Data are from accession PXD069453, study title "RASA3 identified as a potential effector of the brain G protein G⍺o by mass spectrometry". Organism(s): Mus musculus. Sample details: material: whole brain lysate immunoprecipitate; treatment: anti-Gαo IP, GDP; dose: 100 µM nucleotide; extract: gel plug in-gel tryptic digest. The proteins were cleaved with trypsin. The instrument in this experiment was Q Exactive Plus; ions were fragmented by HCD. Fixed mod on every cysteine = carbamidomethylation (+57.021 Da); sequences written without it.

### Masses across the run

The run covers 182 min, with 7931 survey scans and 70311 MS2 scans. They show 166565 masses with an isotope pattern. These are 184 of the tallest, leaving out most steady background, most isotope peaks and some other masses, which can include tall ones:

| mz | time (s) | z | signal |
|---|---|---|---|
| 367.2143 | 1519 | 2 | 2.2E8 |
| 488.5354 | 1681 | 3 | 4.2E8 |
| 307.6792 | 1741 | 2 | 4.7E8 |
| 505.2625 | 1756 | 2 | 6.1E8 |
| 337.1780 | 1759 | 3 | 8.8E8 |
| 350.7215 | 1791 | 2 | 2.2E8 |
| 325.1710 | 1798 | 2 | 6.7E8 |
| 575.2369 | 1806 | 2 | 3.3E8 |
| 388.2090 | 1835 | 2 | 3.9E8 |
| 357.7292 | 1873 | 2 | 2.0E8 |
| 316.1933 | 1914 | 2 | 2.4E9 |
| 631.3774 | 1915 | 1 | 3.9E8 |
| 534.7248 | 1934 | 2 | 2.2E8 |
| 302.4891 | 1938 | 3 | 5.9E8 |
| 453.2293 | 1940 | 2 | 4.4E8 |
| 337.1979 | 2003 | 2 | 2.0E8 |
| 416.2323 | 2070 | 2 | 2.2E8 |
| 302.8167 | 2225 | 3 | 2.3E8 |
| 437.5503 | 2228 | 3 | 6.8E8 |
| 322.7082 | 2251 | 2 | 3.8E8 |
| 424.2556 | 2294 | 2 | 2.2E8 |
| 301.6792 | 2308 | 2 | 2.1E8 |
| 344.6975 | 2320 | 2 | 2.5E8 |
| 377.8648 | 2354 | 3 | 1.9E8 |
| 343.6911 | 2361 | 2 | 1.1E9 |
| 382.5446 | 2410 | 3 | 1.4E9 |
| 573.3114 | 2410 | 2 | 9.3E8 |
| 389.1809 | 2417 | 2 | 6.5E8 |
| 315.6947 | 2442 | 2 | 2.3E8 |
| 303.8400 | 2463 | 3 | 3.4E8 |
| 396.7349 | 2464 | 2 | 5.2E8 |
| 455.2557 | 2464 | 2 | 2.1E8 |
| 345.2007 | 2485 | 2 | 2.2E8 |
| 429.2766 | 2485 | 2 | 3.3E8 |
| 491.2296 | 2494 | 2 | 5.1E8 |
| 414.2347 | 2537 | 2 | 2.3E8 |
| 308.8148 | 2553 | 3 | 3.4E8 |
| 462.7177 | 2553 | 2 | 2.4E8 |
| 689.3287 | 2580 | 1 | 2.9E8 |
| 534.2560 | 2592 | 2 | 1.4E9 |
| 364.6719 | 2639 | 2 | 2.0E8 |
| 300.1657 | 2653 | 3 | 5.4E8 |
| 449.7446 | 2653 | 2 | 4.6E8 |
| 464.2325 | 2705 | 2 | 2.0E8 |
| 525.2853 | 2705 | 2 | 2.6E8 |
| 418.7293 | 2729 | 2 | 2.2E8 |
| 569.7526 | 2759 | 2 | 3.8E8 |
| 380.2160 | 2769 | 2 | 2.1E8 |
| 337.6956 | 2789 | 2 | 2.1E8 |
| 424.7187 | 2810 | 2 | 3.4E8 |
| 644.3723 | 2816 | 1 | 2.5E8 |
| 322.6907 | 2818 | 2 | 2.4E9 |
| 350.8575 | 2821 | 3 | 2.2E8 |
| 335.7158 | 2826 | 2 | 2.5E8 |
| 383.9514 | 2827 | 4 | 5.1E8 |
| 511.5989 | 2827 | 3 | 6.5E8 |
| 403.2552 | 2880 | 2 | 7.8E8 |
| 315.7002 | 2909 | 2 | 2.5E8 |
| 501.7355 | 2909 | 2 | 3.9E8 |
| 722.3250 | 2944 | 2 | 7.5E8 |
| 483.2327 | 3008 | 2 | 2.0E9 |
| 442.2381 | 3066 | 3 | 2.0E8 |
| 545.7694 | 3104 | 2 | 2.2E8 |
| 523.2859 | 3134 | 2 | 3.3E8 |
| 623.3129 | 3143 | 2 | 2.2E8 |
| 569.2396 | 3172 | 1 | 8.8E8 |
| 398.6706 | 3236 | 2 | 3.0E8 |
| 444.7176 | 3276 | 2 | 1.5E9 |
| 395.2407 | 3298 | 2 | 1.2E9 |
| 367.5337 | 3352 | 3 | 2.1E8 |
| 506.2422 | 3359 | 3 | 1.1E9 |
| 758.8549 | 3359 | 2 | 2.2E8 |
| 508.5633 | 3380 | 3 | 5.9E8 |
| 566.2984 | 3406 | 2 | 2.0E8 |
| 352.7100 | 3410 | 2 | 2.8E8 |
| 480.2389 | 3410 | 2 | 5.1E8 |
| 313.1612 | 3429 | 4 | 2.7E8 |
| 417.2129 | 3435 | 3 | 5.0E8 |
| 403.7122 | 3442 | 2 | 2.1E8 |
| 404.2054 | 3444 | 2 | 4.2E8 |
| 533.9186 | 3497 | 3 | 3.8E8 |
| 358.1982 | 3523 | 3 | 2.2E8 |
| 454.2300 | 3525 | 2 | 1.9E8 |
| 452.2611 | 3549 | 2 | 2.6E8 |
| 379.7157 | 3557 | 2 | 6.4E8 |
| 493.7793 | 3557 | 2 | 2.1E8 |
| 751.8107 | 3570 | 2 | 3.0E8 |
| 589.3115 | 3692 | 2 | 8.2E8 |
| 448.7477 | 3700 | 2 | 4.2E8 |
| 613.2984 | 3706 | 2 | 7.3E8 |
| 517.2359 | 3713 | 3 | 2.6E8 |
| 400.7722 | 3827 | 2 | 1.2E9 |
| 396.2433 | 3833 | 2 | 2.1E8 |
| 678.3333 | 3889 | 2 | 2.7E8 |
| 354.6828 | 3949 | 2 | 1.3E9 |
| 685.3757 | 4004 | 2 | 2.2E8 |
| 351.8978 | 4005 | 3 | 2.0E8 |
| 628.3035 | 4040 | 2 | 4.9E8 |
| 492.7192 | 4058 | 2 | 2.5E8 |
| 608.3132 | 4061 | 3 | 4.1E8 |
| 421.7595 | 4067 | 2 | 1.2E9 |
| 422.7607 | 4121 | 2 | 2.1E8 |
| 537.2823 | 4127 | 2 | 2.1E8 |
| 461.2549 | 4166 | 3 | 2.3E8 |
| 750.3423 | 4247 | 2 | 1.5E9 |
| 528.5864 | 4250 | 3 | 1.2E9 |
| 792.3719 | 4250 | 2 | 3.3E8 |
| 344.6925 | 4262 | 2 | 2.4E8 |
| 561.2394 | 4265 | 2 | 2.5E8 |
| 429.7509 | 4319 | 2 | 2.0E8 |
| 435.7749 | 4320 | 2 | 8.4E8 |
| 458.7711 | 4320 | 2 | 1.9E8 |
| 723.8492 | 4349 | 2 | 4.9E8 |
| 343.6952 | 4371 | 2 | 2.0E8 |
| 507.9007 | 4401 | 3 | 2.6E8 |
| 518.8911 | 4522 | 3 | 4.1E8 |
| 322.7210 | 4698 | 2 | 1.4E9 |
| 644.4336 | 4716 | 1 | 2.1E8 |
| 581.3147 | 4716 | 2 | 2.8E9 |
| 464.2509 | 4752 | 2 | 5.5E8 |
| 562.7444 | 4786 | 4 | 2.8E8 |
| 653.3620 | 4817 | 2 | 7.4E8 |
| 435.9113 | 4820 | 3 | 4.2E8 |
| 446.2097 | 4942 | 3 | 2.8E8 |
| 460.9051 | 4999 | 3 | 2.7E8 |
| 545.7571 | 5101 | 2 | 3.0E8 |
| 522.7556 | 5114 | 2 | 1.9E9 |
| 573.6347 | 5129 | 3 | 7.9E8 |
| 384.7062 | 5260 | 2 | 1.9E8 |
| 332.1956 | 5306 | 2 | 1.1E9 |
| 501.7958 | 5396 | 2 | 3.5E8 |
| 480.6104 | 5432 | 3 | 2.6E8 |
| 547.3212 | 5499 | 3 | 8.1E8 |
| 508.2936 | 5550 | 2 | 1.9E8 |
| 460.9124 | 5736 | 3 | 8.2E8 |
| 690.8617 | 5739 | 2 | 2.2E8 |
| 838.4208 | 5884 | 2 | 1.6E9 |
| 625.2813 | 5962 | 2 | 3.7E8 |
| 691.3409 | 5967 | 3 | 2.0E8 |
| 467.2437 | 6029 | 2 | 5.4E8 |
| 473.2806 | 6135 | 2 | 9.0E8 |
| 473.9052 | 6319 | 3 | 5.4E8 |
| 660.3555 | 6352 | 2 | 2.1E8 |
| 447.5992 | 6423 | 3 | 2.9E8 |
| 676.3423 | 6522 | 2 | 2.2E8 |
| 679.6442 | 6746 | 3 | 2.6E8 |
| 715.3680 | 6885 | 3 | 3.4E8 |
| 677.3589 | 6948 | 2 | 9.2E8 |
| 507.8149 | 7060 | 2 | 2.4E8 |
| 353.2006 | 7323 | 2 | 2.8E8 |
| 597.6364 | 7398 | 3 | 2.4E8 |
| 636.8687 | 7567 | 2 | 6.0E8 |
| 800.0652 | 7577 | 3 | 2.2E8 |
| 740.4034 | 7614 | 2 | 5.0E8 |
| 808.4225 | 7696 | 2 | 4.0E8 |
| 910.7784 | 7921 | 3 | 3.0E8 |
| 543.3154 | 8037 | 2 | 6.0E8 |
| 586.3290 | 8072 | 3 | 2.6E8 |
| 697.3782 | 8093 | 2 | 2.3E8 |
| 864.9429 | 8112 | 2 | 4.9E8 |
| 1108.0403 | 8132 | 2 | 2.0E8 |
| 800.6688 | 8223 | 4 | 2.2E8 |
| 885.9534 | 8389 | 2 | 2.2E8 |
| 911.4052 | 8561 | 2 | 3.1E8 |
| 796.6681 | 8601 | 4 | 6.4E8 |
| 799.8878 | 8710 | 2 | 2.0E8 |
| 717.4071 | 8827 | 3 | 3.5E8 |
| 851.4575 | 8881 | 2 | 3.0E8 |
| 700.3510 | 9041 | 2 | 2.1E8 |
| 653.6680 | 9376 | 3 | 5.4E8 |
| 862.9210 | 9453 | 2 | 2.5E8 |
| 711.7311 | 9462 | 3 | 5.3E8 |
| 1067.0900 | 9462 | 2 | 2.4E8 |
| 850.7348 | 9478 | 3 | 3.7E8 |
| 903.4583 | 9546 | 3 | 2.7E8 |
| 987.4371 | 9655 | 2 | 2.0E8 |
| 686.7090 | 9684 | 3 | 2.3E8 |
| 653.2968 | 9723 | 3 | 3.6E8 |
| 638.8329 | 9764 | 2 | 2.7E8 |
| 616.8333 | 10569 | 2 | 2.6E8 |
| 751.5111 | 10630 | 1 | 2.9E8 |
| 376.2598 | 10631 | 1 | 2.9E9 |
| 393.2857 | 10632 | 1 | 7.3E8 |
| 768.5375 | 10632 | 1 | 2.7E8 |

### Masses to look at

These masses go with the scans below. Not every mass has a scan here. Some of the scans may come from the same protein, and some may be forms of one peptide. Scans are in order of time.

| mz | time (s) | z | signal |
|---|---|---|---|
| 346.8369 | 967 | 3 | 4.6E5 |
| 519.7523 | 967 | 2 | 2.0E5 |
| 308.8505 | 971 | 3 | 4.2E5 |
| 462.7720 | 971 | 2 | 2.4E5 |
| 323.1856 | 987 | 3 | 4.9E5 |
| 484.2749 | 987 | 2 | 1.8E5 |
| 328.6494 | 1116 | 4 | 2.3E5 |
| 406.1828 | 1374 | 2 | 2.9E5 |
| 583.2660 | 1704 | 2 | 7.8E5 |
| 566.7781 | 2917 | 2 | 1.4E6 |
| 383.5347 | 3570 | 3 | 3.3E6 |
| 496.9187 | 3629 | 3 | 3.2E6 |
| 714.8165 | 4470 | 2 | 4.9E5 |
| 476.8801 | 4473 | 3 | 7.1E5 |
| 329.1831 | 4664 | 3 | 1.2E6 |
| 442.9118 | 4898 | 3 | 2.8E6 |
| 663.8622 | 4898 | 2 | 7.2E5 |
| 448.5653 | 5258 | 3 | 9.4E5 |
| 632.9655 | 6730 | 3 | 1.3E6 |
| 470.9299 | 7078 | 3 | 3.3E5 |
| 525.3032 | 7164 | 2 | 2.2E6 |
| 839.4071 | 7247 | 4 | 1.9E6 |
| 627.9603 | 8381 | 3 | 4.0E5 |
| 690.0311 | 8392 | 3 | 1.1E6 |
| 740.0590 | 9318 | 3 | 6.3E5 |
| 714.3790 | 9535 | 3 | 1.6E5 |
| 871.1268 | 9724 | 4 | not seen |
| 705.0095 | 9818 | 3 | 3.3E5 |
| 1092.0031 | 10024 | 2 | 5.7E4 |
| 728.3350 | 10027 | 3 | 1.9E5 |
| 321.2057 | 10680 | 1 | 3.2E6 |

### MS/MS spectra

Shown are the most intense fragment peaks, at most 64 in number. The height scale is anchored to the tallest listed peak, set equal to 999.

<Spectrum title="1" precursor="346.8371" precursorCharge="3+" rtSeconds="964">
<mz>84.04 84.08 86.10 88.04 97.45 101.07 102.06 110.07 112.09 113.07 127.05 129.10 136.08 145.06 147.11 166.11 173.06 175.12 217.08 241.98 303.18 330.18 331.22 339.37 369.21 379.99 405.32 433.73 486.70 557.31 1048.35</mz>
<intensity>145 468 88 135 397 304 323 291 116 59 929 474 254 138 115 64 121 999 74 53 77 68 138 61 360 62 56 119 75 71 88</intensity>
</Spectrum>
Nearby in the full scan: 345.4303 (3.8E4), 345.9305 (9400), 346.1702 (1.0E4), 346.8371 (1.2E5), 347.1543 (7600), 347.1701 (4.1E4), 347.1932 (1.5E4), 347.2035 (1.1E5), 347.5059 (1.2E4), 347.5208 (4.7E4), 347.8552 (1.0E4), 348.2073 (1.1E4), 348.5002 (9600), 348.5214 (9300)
Best candidate: GDEYKDRR, 95%
Source protein: Synaptic vesicle glycoprotein 2C (Sv2c, Q69ZS6)
Labelled peaks: [(84.04, "E-H2O immonium"), (84.08, "K-NH3 immonium"), (88.04, "D immonium"), (102.06, "E immonium"), (112.09, "R-NH3 immonium"), (136.08, "Y immonium"), (145.06, "a2"), (166.11, "y2^2"), (173.06, "b2"), (175.12, "y1"), (331.22, "y2"), (369.21, "y5^2"), (433.73, "y6^2"), (557.31, "y4-NH3")]

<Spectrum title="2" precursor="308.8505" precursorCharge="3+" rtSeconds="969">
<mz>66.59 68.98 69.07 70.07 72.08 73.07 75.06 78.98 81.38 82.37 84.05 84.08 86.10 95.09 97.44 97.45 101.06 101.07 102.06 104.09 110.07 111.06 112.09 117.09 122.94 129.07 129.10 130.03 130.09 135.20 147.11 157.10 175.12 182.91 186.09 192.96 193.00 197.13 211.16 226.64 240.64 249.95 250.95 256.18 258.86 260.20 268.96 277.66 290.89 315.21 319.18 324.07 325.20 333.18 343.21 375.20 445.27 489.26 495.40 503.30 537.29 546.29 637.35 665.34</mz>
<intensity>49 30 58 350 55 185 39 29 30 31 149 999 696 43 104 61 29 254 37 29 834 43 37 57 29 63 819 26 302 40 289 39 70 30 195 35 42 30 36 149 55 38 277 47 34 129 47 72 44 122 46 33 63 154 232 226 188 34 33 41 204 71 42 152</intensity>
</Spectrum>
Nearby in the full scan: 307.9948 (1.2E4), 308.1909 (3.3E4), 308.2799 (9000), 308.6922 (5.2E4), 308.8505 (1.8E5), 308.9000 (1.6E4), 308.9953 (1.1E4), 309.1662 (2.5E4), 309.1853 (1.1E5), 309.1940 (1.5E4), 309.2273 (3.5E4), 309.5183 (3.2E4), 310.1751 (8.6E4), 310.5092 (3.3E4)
Best candidate: RVSHGQIK, 99%
Source protein: Neurofibromin (Nf1, Q04690)
Labelled peaks: [(72.08, "V immonium"), (84.05, "Q-NH3 immonium"), (84.08, "K-NH3 immonium"), (86.10, "L/I immonium"), (101.07, "Q immonium"), (110.07, "H immonium"), (112.09, "R-NH3 immonium"), (129.10, "y1-H2O"), (130.09, "y1-NH3"), (147.11, "y1"), (240.64, "b4^2"), (256.18, "b2"), (260.20, "y2"), (315.21, "a3"), (325.20, "b3-H2O"), (333.18, "b6^2"), (343.21, "b3"), (445.27, "y4"), (537.29, "b5"), (637.35, "a6"), (665.34, "b6")]

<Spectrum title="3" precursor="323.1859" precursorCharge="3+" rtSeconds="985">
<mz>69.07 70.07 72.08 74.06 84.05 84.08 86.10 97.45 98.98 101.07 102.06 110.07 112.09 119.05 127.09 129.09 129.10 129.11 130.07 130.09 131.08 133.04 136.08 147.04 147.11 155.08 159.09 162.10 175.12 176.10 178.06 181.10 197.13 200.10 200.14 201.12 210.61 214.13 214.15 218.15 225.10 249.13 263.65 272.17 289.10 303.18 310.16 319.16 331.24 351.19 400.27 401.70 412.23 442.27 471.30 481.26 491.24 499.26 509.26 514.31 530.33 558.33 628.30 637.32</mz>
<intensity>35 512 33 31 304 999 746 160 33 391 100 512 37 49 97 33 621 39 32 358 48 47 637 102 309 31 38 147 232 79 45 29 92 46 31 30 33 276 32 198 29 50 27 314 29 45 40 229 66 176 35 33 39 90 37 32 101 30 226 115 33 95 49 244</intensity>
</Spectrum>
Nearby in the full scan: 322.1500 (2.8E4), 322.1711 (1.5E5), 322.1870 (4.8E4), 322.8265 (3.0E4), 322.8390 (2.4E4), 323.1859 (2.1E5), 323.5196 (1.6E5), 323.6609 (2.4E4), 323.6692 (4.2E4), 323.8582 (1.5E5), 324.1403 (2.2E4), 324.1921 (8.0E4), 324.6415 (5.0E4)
Best candidate: RGHSAQIAK, 99%
Source protein: Kinesin-1 heavy chain (Kif5b, Q61768) (or a close relative)
Labelled peaks: [(74.06, "y1^2"), (84.05, "Q-NH3 immonium"), (84.08, "K-NH3 immonium"), (86.10, "L/I immonium"), (101.07, "Q immonium"), (110.07, "H immonium"), (112.09, "R-NH3 immonium"), (129.10, "y1-H2O"), (129.11, "a1"), (130.09, "y1-NH3"), (147.11, "y1"), (176.10, "b3^2"), (200.14, "y2-H2O"), (201.12, "y2-NH3"), (210.61, "b4-H2O^2"), (214.13, "b2"), (218.15, "y2"), (310.16, "b6-H2O^2"), (319.16, "b6^2"), (331.24, "y3"), (351.19, "b3"), (442.27, "y4-NH3"), (481.26, "a5"), (509.26, "b5"), (530.33, "y5"), (637.32, "b6")]

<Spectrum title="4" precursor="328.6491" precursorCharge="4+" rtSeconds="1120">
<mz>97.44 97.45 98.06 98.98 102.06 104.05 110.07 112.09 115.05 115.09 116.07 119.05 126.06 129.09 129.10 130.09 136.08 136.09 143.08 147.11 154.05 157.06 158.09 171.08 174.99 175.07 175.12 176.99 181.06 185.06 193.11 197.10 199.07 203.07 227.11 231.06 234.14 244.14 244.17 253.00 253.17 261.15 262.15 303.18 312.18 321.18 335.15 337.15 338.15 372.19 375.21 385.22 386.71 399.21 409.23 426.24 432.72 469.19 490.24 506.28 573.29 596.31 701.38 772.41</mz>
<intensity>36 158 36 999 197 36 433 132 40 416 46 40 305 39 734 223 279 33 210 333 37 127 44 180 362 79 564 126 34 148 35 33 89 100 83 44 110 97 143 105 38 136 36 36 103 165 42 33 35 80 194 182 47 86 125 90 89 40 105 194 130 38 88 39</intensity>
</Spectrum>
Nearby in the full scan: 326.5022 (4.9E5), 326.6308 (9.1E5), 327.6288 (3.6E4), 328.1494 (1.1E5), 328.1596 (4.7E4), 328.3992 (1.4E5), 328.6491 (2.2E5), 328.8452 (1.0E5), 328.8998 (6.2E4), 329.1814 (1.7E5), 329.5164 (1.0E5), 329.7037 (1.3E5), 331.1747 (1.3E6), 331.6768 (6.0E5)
Best candidate: ESDDDSRPPHR selected as M+1, 99%
Source protein: Microtubule cross-linking factor 3 (Mtcl3, Q6NZL0)
Labelled peaks: [(102.06, "a1"), (110.07, "H immonium"), (112.09, "R-NH3 immonium"), (158.09, "y1-NH3"), (175.12, "y1"), (199.07, "b2-H2O"), (312.18, "y2"), (375.21, "y6^2"), (409.23, "y3"), (432.72, "y7^2"), (490.24, "y8^2"), (506.28, "y4")]

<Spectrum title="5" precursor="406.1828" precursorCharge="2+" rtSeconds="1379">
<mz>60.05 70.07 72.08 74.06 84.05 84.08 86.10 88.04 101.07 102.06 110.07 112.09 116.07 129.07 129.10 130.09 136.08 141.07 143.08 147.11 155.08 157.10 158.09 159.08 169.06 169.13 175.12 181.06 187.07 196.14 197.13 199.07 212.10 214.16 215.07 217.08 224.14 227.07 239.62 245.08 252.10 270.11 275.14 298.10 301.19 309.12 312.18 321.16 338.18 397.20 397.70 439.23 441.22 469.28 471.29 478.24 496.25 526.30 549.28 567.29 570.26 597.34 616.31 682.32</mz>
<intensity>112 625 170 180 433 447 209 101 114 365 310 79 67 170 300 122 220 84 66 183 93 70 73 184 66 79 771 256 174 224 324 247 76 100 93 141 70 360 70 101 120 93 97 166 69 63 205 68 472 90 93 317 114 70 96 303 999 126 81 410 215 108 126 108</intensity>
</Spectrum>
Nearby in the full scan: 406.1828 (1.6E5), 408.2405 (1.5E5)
Best candidate: EDAGTYR, 99%
Source protein: Intercellular adhesion molecule 5 (Icam5, Q60625)
Labelled peaks: [(74.06, "T immonium"), (84.05, "E-H2O immonium"), (88.04, "D immonium"), (101.07, "int. AG-CO"), (102.06, "a1"), (112.09, "R-NH3 immonium"), (129.07, "int. AG"), (136.08, "Y immonium"), (141.07, "int. GT-H2O"), (158.09, "y1-NH3"), (159.08, "int. GT"), (175.12, "y1"), (187.07, "int. DA"), (217.08, "a2"), (227.07, "b2-H2O"), (239.62, "y4-H2O^2"), (245.08, "b2"), (275.14, "y5-H2O^2"), (298.10, "b3-H2O"), (321.16, "y2-NH3"), (338.18, "y2"), (439.23, "y3"), (478.24, "y4-H2O"), (496.25, "y4"), (549.28, "y5-H2O"), (567.29, "y5"), (682.32, "y6")]

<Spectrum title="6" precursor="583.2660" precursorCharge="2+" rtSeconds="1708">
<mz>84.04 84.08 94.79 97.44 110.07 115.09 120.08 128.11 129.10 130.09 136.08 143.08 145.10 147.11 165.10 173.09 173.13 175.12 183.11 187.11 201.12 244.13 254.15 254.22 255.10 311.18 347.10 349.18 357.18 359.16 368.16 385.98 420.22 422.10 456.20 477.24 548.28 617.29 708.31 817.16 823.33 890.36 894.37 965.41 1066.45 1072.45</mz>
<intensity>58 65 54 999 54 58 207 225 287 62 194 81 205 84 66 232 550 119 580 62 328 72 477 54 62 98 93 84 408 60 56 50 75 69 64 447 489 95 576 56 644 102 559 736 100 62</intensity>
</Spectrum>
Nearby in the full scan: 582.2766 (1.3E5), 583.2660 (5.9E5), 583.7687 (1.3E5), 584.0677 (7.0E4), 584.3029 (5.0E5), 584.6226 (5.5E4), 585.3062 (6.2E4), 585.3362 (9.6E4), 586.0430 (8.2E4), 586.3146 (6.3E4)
Best candidate: VTAADCAGASSR, 99%
Source protein: Proline rich 36 (Prr36, E9PV26)
Labelled peaks: [(115.09, "int. AA-CO"), (143.08, "int. AA"), (145.10, "int. TA-CO"), (173.09, "int. TA"), (173.13, "a2"), (175.12, "y1"), (183.11, "b2-H2O"), (201.12, "b2"), (244.13, "int. TAA"), (254.15, "b3-H2O"), (347.10, "int. ADC"), (349.18, "y3"), (359.16, "int. TAAD"), (420.22, "y4"), (477.24, "y5"), (548.28, "y6"), (708.31, "y7"), (823.33, "y8"), (894.37, "y9"), (965.41, "y10"), (1066.45, "y11")]

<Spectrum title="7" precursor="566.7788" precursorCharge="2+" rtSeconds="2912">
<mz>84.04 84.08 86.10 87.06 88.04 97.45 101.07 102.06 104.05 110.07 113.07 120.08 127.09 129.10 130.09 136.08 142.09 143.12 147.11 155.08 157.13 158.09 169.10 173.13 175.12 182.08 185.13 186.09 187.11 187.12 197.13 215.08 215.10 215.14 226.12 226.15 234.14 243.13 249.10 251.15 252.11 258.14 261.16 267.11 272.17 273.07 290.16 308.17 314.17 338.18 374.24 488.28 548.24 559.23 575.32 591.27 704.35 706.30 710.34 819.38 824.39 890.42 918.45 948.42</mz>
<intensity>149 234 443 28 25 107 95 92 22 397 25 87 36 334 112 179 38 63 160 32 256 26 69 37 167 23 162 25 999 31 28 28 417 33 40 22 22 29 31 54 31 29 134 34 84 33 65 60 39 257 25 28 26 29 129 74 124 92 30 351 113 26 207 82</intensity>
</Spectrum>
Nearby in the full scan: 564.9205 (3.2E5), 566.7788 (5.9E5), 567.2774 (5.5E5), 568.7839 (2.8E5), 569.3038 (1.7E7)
Best candidate: DVVDESNINK, 99%
Source protein: Neurofibromin (Nf1, Q04690)
Labelled peaks: [(84.04, "E-H2O immonium"), (84.08, "K-NH3 immonium"), (86.10, "L/I immonium"), (87.06, "N immonium"), (88.04, "a1"), (102.06, "E immonium"), (129.10, "y1-H2O"), (130.09, "y1-NH3"), (147.11, "y1"), (187.11, "a2"), (215.10, "b2"), (261.16, "y2"), (314.17, "b3"), (374.24, "y3"), (488.28, "y4"), (575.32, "y5"), (704.35, "y6"), (819.38, "y7"), (918.45, "y8")]

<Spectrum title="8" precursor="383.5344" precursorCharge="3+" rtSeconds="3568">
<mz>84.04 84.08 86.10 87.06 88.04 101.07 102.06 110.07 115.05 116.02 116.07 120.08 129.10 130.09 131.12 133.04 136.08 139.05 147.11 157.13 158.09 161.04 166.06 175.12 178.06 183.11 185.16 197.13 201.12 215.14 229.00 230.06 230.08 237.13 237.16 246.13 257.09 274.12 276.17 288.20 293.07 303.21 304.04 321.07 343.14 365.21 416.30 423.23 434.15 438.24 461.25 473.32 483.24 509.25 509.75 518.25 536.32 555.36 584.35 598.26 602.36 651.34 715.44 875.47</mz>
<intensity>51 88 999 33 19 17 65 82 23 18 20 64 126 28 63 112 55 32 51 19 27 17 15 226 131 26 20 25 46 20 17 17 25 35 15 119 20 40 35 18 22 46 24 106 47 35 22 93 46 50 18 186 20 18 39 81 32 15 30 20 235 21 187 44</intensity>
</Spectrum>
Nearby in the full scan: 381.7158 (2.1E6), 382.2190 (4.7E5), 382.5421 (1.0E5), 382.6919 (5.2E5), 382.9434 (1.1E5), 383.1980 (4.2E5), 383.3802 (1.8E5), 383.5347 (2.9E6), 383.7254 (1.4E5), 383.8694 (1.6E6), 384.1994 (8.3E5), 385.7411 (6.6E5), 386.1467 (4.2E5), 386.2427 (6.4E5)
Best candidate: ICCLEGLKR, 99%
Source protein: Voltage-dependent calcium channel gamma-8 subunit (Cacng8, Q8VHW2)
Labelled peaks: [(84.04, "E-H2O immonium"), (84.08, "K-NH3 immonium"), (86.10, "L/I immonium"), (102.06, "E immonium"), (133.04, "C(cam) immonium"), (158.09, "y1-NH3"), (175.12, "y1"), (237.16, "y4^2"), (246.13, "a2"), (274.12, "b2"), (293.07, "int. CC-CO"), (303.21, "y2"), (321.07, "int. CC"), (416.30, "y3"), (434.15, "b3"), (438.24, "y7^2"), (473.32, "y4"), (509.25, "y8-H2O^2"), (509.75, "y8-NH3^2"), (518.25, "y8^2"), (584.35, "y5-H2O"), (602.36, "y5"), (715.44, "y6"), (875.47, "y7")]

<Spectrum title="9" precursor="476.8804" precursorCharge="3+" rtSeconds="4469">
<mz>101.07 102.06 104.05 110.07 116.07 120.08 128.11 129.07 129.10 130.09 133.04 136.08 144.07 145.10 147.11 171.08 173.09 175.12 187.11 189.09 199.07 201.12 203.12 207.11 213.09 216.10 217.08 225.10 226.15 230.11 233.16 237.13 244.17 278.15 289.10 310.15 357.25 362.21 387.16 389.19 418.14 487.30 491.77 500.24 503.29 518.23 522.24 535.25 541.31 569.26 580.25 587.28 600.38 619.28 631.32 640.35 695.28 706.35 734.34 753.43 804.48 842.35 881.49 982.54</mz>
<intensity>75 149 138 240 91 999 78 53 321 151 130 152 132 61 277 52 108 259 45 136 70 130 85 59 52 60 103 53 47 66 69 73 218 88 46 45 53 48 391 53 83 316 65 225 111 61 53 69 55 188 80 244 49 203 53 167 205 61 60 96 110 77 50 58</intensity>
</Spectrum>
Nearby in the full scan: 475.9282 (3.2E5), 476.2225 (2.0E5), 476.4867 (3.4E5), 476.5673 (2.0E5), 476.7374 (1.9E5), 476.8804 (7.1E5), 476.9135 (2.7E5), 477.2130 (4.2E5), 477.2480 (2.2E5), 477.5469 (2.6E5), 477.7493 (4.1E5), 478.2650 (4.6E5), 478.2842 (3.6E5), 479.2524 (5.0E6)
Best candidate: RDDLSFCQEMK, 99%
Source protein: Neurofibromin (Nf1, Q04690)
Labelled peaks: [(101.07, "Q immonium"), (102.06, "E immonium"), (104.05, "M immonium"), (120.08, "F immonium"), (129.10, "y1-H2O"), (130.09, "y1-NH3"), (133.04, "C(cam) immonium"), (147.11, "y1"), (278.15, "y2"), (387.16, "b3"), (389.19, "y3-H2O"), (418.14, "int. CQE"), (500.24, "b4"), (518.23, "y4-NH3"), (535.25, "y4"), (569.26, "b5-H2O"), (587.28, "b5"), (695.28, "y5"), (706.35, "a6"), (734.34, "b6"), (842.35, "y6")]
Another precursor seems to contribute: DTMVTQLHSQIR, charge 3, m/z 476.91; its peaks: y1 175.12, b2 217.08, y4 503.29, y5 640.35, y6 753.43, y7 881.49, y8 982.54

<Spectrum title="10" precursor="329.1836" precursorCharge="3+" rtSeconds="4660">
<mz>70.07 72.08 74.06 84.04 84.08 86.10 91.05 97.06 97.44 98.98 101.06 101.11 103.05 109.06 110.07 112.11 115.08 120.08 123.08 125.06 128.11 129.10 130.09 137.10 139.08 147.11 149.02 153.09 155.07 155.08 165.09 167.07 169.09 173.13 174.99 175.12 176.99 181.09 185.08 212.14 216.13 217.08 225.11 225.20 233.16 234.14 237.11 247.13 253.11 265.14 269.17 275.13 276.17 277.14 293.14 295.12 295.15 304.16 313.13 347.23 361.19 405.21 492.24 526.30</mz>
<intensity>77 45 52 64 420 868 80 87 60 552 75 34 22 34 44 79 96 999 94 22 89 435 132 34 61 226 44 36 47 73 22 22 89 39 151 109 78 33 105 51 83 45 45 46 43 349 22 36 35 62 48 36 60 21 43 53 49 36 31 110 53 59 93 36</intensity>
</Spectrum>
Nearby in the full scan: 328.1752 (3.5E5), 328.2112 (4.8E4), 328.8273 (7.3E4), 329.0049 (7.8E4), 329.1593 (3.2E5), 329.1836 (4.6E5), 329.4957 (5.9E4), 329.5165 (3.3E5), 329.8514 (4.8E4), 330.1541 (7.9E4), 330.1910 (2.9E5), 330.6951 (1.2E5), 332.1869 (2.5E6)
Best candidate: FKTDFLSK, 98%
Source protein: Neurofibromin (Nf1, Q04690)
Labelled peaks: [(74.06, "y1^2"), (84.08, "K-NH3 immonium"), (86.10, "L/I immonium"), (101.11, "K immonium"), (120.08, "F immonium"), (129.10, "y1-H2O"), (130.09, "y1-NH3"), (147.11, "y1"), (216.13, "y2-H2O"), (217.08, "int. TD"), (234.14, "y2"), (276.17, "b2"), (347.23, "y3"), (492.24, "b4")]

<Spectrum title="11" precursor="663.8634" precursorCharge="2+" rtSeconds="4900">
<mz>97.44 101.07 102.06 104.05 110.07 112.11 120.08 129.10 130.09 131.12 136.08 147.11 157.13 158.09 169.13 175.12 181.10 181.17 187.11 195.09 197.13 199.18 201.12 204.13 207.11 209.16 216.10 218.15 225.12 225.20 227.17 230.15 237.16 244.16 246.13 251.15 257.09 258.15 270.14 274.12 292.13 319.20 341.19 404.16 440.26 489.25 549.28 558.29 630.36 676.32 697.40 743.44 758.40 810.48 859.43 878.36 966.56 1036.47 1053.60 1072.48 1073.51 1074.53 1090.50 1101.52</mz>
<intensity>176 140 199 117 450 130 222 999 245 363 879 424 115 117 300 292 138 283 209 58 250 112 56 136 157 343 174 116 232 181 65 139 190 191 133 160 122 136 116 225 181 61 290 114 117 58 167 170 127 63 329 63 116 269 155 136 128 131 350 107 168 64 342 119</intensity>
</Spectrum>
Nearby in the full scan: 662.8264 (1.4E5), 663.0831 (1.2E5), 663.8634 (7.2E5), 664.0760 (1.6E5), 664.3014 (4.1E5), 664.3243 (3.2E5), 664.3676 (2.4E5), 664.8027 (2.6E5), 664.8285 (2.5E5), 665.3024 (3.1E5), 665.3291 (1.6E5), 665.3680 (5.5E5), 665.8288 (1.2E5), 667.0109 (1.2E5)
Best candidate: LCSGVLGTVVHGK, 99%
Source protein: Mitochondrial carrier homolog 2 (Mtch2, Q791V5)
Labelled peaks: [(110.07, "H immonium"), (129.10, "y1-H2O"), (130.09, "y1-NH3"), (147.11, "y1"), (187.11, "y2-NH3"), (204.13, "y2"), (246.13, "a2"), (258.15, "int. GTV"), (274.12, "b2"), (341.19, "y3"), (404.16, "int. CSGV"), (440.26, "y4"), (697.40, "y7"), (810.48, "y8"), (1053.60, "y11")]

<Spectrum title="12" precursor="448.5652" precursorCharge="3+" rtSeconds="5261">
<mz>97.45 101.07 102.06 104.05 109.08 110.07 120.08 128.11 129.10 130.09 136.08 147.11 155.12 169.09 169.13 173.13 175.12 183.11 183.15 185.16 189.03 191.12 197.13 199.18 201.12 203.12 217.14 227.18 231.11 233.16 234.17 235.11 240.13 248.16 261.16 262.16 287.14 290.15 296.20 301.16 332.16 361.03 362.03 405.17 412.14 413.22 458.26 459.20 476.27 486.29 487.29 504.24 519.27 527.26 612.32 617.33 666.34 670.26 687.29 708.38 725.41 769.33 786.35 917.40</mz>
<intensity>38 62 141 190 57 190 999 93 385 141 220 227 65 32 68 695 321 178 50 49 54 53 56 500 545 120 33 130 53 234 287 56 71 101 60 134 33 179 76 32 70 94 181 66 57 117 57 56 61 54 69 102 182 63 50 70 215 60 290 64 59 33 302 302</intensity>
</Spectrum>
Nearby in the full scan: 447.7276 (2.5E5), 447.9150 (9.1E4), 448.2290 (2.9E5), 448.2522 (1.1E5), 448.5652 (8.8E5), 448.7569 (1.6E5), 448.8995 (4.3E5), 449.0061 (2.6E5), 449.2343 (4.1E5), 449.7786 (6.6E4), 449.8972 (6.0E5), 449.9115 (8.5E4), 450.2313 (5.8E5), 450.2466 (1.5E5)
Best candidate: LLSLMVCNHEK, 99%
Source protein: Neurofibromin (Nf1, Q04690)
Labelled peaks: [(102.06, "E immonium"), (104.05, "M immonium"), (110.07, "H immonium"), (129.10, "y1-H2O"), (130.09, "y1-NH3"), (147.11, "y1"), (199.18, "a2"), (227.18, "b2"), (296.20, "b3-H2O"), (332.16, "int. SLM"), (412.14, "int. CNH"), (413.22, "y3"), (459.20, "y7^2"), (527.26, "y4"), (670.26, "y5-NH3"), (687.29, "y5"), (769.33, "y6-NH3"), (786.35, "y6"), (917.40, "y7")]

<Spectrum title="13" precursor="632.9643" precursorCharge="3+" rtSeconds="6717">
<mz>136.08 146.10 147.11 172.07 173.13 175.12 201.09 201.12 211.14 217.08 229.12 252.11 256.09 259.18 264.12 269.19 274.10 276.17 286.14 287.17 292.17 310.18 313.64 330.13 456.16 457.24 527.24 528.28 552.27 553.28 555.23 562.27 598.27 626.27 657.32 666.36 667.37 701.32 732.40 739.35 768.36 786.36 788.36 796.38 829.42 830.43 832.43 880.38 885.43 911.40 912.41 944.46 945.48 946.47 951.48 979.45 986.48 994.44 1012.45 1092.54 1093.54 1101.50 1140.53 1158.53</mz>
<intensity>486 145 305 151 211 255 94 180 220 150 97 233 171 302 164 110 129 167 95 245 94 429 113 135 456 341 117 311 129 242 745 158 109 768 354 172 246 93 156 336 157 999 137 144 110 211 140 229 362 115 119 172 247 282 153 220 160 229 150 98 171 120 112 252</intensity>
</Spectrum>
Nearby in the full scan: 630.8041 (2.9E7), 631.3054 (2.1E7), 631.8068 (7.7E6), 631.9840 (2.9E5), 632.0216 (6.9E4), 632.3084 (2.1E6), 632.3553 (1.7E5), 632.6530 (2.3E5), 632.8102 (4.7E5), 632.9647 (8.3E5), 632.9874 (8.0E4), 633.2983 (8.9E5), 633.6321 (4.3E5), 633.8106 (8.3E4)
Best candidate: NHGM(ox)VALGDTVEEAFYK, 99%
Source protein: Beta-adducin (Add2, Q9QYB8)
Labelled peaks: [(136.08, "Y immonium"), (147.11, "y1"), (173.13, "int. TV-CO"), (201.09, "int. EA"), (201.12, "int. TV"), (217.08, "int. DT"), (229.12, "int. VE"), (252.11, "b2"), (256.09, "int. GDT-H2O"), (274.10, "int. GDT"), (286.14, "int. LGD"), (292.17, "y2-H2O"), (310.18, "y2"), (313.64, "b6^2"), (330.13, "int. EEA"), (456.16, "b4"), (457.24, "y3"), (527.24, "a5"), (528.28, "y4"), (555.23, "b5"), (562.27, "b6-CH4SO"), (626.27, "b6"), (657.32, "y5"), (739.35, "b7"), (768.36, "y6-H2O"), (786.36, "y6"), (796.38, "b8"), (885.43, "y7"), (911.40, "b9"), (912.41, "b9 M+1"), (986.48, "y8"), (994.44, "b10-H2O"), (1012.45, "b10"), (1101.50, "y9"), (1140.53, "y10-H2O"), (1158.53, "y10")]

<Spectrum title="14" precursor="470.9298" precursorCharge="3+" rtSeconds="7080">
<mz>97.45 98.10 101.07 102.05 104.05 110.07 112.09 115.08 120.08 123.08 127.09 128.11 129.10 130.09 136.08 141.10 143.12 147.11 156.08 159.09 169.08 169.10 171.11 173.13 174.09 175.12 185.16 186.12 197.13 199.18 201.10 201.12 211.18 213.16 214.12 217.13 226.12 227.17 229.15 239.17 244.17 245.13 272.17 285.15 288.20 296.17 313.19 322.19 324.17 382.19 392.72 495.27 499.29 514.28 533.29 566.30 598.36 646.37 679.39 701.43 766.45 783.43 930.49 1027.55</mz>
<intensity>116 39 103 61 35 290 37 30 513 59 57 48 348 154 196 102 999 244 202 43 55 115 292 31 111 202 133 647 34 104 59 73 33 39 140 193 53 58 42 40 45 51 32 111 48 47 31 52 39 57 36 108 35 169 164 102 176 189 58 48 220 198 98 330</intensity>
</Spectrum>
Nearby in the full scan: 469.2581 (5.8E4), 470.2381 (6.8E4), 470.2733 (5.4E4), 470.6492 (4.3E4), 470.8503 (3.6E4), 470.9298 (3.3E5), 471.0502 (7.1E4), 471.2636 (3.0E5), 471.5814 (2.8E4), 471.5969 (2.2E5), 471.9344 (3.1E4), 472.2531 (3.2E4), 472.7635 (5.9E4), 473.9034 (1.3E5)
Best candidate: AVNVPFHLALSDK, 99%
Source protein: Rab3 GTPase-activating protein non-catalytic subunit (Rab3gap2, Q8BMG7)
Labelled peaks: [(110.07, "H immonium"), (120.08, "F immonium"), (129.10, "y1-H2O"), (130.09, "y1-NH3"), (143.12, "a2"), (147.11, "y1"), (171.11, "b2"), (173.13, "int. LS-CO"), (186.12, "int. VN-CO"), (197.13, "int. VP"), (201.12, "int. LS"), (214.12, "int. VN"), (217.13, "int. PF-CO"), (245.13, "int. PF"), (285.15, "b3"), (313.19, "int. VNV"), (322.19, "int. HLA"), (382.19, "int. PFH"), (495.27, "int. PFHL"), (514.28, "y9^2"), (533.29, "y5"), (566.30, "int. PFHLA"), (646.37, "y6"), (679.39, "int. PFHLAL"), (783.43, "y7"), (930.49, "y8"), (1027.55, "y9")]

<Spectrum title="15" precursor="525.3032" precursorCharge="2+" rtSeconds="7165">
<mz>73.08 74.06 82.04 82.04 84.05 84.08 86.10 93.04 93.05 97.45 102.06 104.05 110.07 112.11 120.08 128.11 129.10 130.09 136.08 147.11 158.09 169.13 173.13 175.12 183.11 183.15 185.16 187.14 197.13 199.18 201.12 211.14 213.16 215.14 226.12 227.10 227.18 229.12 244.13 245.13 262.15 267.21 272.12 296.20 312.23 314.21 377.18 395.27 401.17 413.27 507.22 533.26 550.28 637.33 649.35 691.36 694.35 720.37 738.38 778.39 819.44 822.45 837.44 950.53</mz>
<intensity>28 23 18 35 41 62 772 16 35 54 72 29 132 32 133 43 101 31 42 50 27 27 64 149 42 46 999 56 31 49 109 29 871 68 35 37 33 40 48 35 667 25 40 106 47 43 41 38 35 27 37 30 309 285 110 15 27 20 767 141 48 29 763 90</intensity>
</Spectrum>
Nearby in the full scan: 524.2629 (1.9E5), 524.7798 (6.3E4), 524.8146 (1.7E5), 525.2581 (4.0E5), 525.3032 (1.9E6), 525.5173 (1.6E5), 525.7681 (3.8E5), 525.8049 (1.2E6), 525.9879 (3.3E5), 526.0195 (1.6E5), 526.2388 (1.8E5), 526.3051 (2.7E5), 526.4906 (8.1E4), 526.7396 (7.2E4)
Best candidate: VLVTLFDSR, 99%
Source protein: Neurofibromin (Nf1, Q04690)
Labelled peaks: [(74.06, "T immonium"), (86.10, "L/I immonium"), (120.08, "F immonium"), (158.09, "y1-NH3"), (173.13, "int. VT-CO"), (175.12, "y1"), (183.11, "int. VT-H2O"), (185.16, "a2"), (187.14, "int. TL-CO"), (197.13, "int. TL-H2O"), (201.12, "int. VT"), (213.16, "b2"), (215.14, "int. TL"), (245.13, "y2-NH3"), (262.15, "y2"), (296.20, "int. LVT-H2O"), (312.23, "b3"), (314.21, "int. LVT"), (377.18, "y3"), (395.27, "b4-H2O"), (413.27, "b4"), (507.22, "y4-NH3"), (637.33, "y5"), (720.37, "y6-H2O"), (738.38, "y6"), (819.44, "y7-H2O"), (837.44, "y7"), (950.53, "y8")]

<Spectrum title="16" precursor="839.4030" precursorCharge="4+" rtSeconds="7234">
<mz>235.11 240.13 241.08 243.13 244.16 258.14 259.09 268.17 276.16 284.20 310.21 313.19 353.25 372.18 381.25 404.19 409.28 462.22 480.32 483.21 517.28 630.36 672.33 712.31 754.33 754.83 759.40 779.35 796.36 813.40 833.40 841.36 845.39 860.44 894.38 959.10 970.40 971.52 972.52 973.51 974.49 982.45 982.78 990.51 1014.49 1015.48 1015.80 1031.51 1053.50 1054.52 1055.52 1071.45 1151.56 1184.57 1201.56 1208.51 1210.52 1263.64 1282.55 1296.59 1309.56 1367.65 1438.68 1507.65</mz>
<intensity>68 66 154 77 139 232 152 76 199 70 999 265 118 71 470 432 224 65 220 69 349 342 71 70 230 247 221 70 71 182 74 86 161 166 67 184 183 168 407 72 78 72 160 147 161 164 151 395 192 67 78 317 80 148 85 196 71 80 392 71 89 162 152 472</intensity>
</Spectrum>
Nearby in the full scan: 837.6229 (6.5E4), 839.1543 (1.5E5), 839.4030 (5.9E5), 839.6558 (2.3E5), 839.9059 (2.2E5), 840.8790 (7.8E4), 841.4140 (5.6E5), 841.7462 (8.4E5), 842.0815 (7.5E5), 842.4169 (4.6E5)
Best candidate: VPLVAPEDLRDDVIEN(deam)APTTHTEEYSGEEK, 45%; alternatively VPLVAPEDLRDDVIENAPTTHTEEYSGEEK selected as M+1, 25%; alternatively VPLVAPEDLR(cit)DDVIENAPTTHTEEYSGEEK, 5%
Source protein: Protein arginine N-methyltransferase 5 (Prmt5, A0A0R4J049), if the peptide is right
Labelled peaks (top candidate): [(241.08, "int. EE-H2O"), (243.13, "int. IE"), (258.14, "y2-H2O"), (259.09, "int. EE"), (268.17, "int. VAP"), (276.16, "y2"), (284.20, "int. LVA"), (310.21, "b3"), (409.28, "b4"), (462.22, "y4"), (480.32, "b5"), (712.31, "y6"), (754.33, "y13^2"), (754.83, "y13^2 M+1"), (841.36, "y7"), (845.39, "y22^3"), (959.10, "y25^3"), (970.40, "y8"), (982.78, "y26^3"), (1015.80, "y27^3"), (1053.50, "y28^3"), (1071.45, "y9"), (1184.57, "b22-NH3^2"), (1208.51, "y10"), (1309.56, "y11"), (1438.68, "b26-NH3^2"), (1507.65, "y13")]

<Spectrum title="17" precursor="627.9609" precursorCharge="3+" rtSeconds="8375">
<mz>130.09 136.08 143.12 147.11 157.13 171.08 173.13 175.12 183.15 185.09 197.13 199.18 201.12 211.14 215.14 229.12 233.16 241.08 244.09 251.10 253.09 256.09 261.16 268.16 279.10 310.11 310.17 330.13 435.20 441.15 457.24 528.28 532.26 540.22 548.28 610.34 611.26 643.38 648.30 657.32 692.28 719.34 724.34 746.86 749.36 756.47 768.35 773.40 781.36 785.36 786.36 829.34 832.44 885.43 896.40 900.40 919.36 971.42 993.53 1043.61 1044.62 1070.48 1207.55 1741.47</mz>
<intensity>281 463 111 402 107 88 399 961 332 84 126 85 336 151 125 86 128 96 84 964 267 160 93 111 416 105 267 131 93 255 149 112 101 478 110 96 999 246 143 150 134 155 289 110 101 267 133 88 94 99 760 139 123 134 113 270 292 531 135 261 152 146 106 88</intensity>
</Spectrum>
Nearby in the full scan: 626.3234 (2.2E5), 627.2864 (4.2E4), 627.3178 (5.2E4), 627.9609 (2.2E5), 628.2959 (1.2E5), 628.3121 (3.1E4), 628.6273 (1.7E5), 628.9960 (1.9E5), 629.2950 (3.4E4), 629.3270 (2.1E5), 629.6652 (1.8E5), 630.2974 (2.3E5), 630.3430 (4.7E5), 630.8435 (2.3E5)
Compared with scan 13, this peptide measures about 15.01 Da lighter. Recurring here: scan 13's y1, y2, y3, y4, y5, y6 and y7. Shifted by that mass: that scan's b4 to 441.15, b5 to 540.22, b6 to 611.26, b7 to 724.34, b8 to 781.36.
Best candidate: N(deam)HGMVALGDTVEEAFYK, 98%
Source protein: Beta-adducin (Add2, Q9QYB8)
Labelled peaks: [(130.09, "y1-NH3"), (136.08, "Y immonium"), (147.11, "y1"), (253.09, "b2"), (310.11, "b3"), (310.17, "y2"), (330.13, "int. EEA"), (441.15, "b4"), (457.24, "y3"), (528.28, "y4"), (540.22, "b5"), (611.26, "b6"), (657.32, "y5"), (724.34, "b7"), (768.35, "y6-H2O"), (781.36, "b8"), (786.36, "y6"), (885.43, "y7"), (896.40, "b9")]

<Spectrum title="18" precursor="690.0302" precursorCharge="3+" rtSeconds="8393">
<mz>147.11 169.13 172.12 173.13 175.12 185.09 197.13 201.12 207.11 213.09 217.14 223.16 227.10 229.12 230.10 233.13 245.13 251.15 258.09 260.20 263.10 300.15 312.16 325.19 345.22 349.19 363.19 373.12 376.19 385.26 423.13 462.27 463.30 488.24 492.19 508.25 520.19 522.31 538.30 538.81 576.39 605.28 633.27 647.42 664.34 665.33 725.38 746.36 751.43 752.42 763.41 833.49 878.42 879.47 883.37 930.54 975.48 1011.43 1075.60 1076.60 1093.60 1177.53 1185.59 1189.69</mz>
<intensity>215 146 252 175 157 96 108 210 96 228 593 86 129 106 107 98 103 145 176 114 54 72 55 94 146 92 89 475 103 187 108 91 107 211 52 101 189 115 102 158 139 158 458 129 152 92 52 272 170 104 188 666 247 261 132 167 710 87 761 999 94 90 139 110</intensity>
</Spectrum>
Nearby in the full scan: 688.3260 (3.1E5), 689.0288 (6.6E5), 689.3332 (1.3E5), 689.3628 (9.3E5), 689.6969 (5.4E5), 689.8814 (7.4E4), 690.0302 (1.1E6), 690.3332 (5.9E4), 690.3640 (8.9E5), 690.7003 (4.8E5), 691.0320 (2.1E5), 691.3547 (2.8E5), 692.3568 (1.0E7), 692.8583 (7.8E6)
Best candidate: VLLHLAADPYPDVSDLAMK, 99%
Source protein: Regulatory-associated protein of mTOR (Rptor, Q8K4Q0)
Labelled peaks: [(147.11, "y1"), (300.15, "int. DLA"), (312.16, "int. PDV"), (349.19, "y3"), (462.27, "y4"), (463.30, "b4"), (488.24, "y9^2"), (538.30, "b10-H2O^2"), (576.39, "b5"), (647.42, "b6"), (664.34, "y6"), (763.41, "y7"), (833.49, "b8"), (878.42, "y8"), (930.54, "b9"), (975.48, "y9"), (1075.60, "b10-H2O"), (1076.60, "b10-H2O M+1"), (1093.60, "b10")]

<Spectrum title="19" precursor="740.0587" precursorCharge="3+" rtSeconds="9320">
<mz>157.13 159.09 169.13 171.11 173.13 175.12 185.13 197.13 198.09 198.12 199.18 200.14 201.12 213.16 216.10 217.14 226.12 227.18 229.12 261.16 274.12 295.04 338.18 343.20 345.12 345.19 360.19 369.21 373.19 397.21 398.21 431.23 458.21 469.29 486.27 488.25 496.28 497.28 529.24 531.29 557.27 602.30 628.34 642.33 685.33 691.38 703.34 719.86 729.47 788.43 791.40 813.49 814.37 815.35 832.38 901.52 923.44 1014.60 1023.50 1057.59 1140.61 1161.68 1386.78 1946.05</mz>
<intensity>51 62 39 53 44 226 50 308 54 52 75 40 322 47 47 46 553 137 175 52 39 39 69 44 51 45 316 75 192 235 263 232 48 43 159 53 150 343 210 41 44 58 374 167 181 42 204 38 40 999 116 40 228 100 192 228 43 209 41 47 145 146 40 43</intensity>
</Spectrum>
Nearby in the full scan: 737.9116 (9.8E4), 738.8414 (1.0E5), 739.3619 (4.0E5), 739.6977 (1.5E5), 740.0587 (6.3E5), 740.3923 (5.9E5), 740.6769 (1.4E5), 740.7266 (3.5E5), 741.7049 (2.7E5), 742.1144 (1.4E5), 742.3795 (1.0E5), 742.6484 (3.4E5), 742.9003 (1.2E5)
Best candidate: (+26)-LGYAGNTEPQFIIPSCIAIK, 90%
Source protein: Actin-related protein 3 (Actr3, Q99JY9)
Labelled peaks: [(157.13, "int. IA-CO"), (169.13, "a2"), (185.13, "int. IA"), (197.13, "b2"), (198.09, "int. NT-H2O"), (198.12, "int. PQ-CO"), (199.18, "int. II-CO"), (216.10, "int. NT"), (226.12, "int. PQ"), (227.18, "int. II"), (261.16, "int. FI"), (274.12, "int. CI"), (345.12, "int. PSC"), (360.19, "b3"), (373.19, "int. PQF"), (431.23, "b4"), (458.21, "int. IPSC"), (486.27, "int. PQFI"), (488.25, "b5"), (529.24, "int. PSCIA"), (602.30, "b6"), (642.33, "int. PSCIAI"), (685.33, "b7-H2O"), (691.38, "y6"), (703.34, "b7"), (788.43, "y7"), (814.37, "b8-H2O"), (815.35, "b8-NH3"), (832.38, "b8"), (901.52, "y8"), (1014.60, "y9"), (1161.68, "y10"), (1386.78, "y12")]

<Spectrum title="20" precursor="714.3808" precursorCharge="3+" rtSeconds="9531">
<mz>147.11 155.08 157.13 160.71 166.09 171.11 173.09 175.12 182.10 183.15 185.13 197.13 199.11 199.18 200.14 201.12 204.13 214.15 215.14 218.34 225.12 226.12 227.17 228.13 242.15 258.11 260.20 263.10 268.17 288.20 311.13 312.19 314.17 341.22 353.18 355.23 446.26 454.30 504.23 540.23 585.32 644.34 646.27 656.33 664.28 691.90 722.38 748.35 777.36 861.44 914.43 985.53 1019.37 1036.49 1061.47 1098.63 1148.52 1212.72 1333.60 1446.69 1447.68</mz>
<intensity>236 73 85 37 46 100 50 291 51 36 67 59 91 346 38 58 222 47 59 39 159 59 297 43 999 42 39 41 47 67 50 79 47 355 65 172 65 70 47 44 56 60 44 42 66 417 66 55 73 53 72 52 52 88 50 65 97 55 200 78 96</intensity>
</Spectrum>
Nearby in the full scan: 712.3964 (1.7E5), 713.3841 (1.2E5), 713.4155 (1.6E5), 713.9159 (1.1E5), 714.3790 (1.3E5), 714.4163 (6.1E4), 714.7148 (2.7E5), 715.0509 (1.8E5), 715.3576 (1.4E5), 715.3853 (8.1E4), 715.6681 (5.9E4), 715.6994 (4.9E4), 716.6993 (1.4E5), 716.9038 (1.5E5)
Best candidate: IQVLQLLGQSFHLSEEDGK, 99%
Source protein: Neuroblastoma amplified sequence (Nbas, E9Q411)
Labelled peaks: [(147.11, "y1"), (171.11, "int. LG"), (199.18, "int. LL-CO"), (200.14, "int. QV-CO"), (201.12, "int. LS"), (204.13, "y2"), (214.15, "a2"), (225.12, "b2-NH3"), (227.17, "int. LL"), (228.13, "int. QV"), (242.15, "b2"), (341.22, "b3"), (355.23, "int. LQL"), (454.30, "b4"), (646.27, "y6-H2O"), (664.28, "y6"), (777.36, "y7"), (914.43, "y8"), (1148.52, "y10"), (1333.60, "y12"), (1446.69, "y13"), (1447.68, "y13 M+1")]

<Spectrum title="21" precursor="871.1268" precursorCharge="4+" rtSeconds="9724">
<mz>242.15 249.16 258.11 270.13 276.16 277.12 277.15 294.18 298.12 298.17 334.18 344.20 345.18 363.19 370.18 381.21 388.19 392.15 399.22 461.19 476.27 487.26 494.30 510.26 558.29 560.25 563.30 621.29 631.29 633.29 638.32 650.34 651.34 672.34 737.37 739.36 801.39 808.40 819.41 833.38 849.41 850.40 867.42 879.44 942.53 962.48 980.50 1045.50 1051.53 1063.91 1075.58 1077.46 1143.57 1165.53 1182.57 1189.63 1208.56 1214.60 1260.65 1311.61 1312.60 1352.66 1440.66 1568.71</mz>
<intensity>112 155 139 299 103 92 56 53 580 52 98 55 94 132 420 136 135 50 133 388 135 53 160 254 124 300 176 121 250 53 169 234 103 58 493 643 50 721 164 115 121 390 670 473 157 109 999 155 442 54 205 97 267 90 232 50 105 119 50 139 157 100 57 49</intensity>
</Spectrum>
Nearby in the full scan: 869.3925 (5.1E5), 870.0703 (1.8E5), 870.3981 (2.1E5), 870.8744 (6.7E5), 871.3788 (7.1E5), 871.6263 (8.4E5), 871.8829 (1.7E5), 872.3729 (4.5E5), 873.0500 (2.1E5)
Best candidate: none found

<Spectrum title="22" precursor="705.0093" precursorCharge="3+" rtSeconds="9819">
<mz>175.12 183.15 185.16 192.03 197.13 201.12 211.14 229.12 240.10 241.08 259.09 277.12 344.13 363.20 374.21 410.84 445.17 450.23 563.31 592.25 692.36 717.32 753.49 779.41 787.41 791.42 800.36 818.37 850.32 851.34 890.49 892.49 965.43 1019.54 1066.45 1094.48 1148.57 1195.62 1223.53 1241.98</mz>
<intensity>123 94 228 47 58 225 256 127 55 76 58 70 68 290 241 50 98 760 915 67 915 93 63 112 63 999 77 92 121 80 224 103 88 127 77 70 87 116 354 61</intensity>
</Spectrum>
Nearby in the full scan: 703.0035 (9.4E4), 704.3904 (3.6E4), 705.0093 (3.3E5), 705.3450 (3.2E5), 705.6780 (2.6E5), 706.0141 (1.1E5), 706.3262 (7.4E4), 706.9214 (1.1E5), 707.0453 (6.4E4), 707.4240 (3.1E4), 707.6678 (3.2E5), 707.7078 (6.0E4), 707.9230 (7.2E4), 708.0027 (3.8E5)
Best candidate: PLYPMDTFEEVVELSSTR, 99%
Source protein: BTB/POZ domain-containing protein KCTD6 (Kctd6, Q8BNL5)
Labelled peaks: [(175.12, "y1"), (183.15, "a2"), (201.12, "int. LS"), (211.14, "b2"), (229.12, "int. EV"), (241.08, "int. EE-H2O"), (259.09, "int. EE"), (277.12, "int. FE"), (344.13, "int. PMD"), (363.20, "y3"), (374.21, "b3"), (445.17, "int. PMDT"), (450.23, "y4"), (563.31, "y5"), (692.36, "y6"), (717.32, "b6"), (791.42, "y7"), (800.36, "b7-H2O"), (818.37, "b7"), (890.49, "y8"), (1019.54, "y9"), (1094.48, "b9"), (1148.57, "y10"), (1223.53, "b10")]

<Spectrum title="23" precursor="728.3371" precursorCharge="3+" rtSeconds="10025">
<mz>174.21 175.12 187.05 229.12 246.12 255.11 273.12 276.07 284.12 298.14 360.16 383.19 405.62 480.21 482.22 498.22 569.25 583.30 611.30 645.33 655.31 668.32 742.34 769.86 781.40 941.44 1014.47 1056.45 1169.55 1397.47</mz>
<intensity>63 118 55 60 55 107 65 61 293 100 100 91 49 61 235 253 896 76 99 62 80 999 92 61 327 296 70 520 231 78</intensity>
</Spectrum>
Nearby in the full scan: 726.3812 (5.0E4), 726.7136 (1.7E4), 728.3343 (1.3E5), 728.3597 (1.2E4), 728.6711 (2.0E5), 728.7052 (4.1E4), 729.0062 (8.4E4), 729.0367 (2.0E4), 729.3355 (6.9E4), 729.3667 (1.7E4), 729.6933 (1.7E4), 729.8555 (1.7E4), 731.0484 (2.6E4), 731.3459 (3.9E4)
Best candidate: GSQPADVDLMIDCLVSCFR, 99%
Source protein: Neurofibromin (Nf1, Q04690)
Labelled peaks: [(175.12, "y1"), (229.12, "int. DL"), (255.11, "b3-H2O"), (273.12, "b3"), (276.07, "int. DC"), (284.12, "int. PAD"), (360.16, "int. DLM"), (383.19, "int. PADV"), (482.22, "y3"), (498.22, "int. PADVD"), (569.25, "y4"), (611.30, "int. PADVDL"), (655.31, "b7"), (668.32, "y5"), (781.40, "y6"), (941.44, "y7"), (1014.47, "b10"), (1056.45, "y8"), (1169.55, "y9")]

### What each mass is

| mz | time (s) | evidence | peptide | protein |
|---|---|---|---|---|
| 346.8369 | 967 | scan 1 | GDEYKDRR | Sv2c |
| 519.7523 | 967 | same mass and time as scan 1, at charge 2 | GDEYKDRR | Sv2c |
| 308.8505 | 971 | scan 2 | RVSHGQIK | Nf1 |
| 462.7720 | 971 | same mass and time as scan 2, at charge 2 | RVSHGQIK | Nf1 |
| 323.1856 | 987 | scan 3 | RGHSAQIAK | Kif5b (or a close relative) |
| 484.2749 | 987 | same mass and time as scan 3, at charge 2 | RGHSAQIAK | Kif5b (or a close relative) |
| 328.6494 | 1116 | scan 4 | ESDDDSRPPHR selected as M+1 | Mtcl3 |
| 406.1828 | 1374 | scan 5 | EDAGTYR | Icam5 |
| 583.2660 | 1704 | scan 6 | VTAADCAGASSR | Prr36 |
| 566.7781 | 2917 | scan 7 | DVVDESNINK | Nf1 |
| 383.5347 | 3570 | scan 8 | ICCLEGLKR | Cacng8 |
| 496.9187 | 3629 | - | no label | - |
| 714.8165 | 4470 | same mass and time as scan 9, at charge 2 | RDDLSFCQEMK | Nf1 |
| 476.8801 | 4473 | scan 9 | RDDLSFCQEMK | Nf1 |
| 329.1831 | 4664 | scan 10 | FKTDFLSK | Nf1 |
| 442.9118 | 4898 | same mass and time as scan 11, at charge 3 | LCSGVLGTVVHGK | Mtch2 |
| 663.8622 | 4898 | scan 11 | LCSGVLGTVVHGK | Mtch2 |
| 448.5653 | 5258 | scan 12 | LLSLMVCNHEK | Nf1 |
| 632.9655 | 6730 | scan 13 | NHGM(ox)VALGDTVEEAFYK | Add2 |
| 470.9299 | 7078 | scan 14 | AVNVPFHLALSDK | Rab3gap2 |
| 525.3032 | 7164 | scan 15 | VLVTLFDSR | Nf1 |
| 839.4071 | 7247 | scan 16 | VPLVAPEDLRDDVIEN(deam)APTTHTEEYSGEEK (only a guess) | Prmt5, if the peptide is right |
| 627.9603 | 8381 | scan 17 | N(deam)HGMVALGDTVEEAFYK | Add2 |
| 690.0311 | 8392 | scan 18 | VLLHLAADPYPDVSDLAMK | Rptor |
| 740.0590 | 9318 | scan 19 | (+26)-LGYAGNTEPQFIIPSCIAIK | Actr3 |
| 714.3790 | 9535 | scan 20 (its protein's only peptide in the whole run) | IQVLQLLGQSFHLSEEDGK | Nbas (rests on one peptide) |
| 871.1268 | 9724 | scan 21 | no label | - |
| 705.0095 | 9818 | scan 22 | PLYPMDTFEEVVELSSTR | Kctd6 |
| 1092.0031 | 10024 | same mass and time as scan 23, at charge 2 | GSQPADVDLMIDCLVSCFR | Nf1 |
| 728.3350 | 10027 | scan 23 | GSQPADVDLMIDCLVSCFR | Nf1 |
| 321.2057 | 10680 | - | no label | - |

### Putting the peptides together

- Scans 2, 7, 9, 10, 12, 15 and 23: 7 peptides of Neurofibromin (Nf1, Q04690). These scans cover residues 287-296, 367-385, 900-910, 1028-1038, 1244-1252, 1656-1663 and 2260-2267 of its 2841 residues.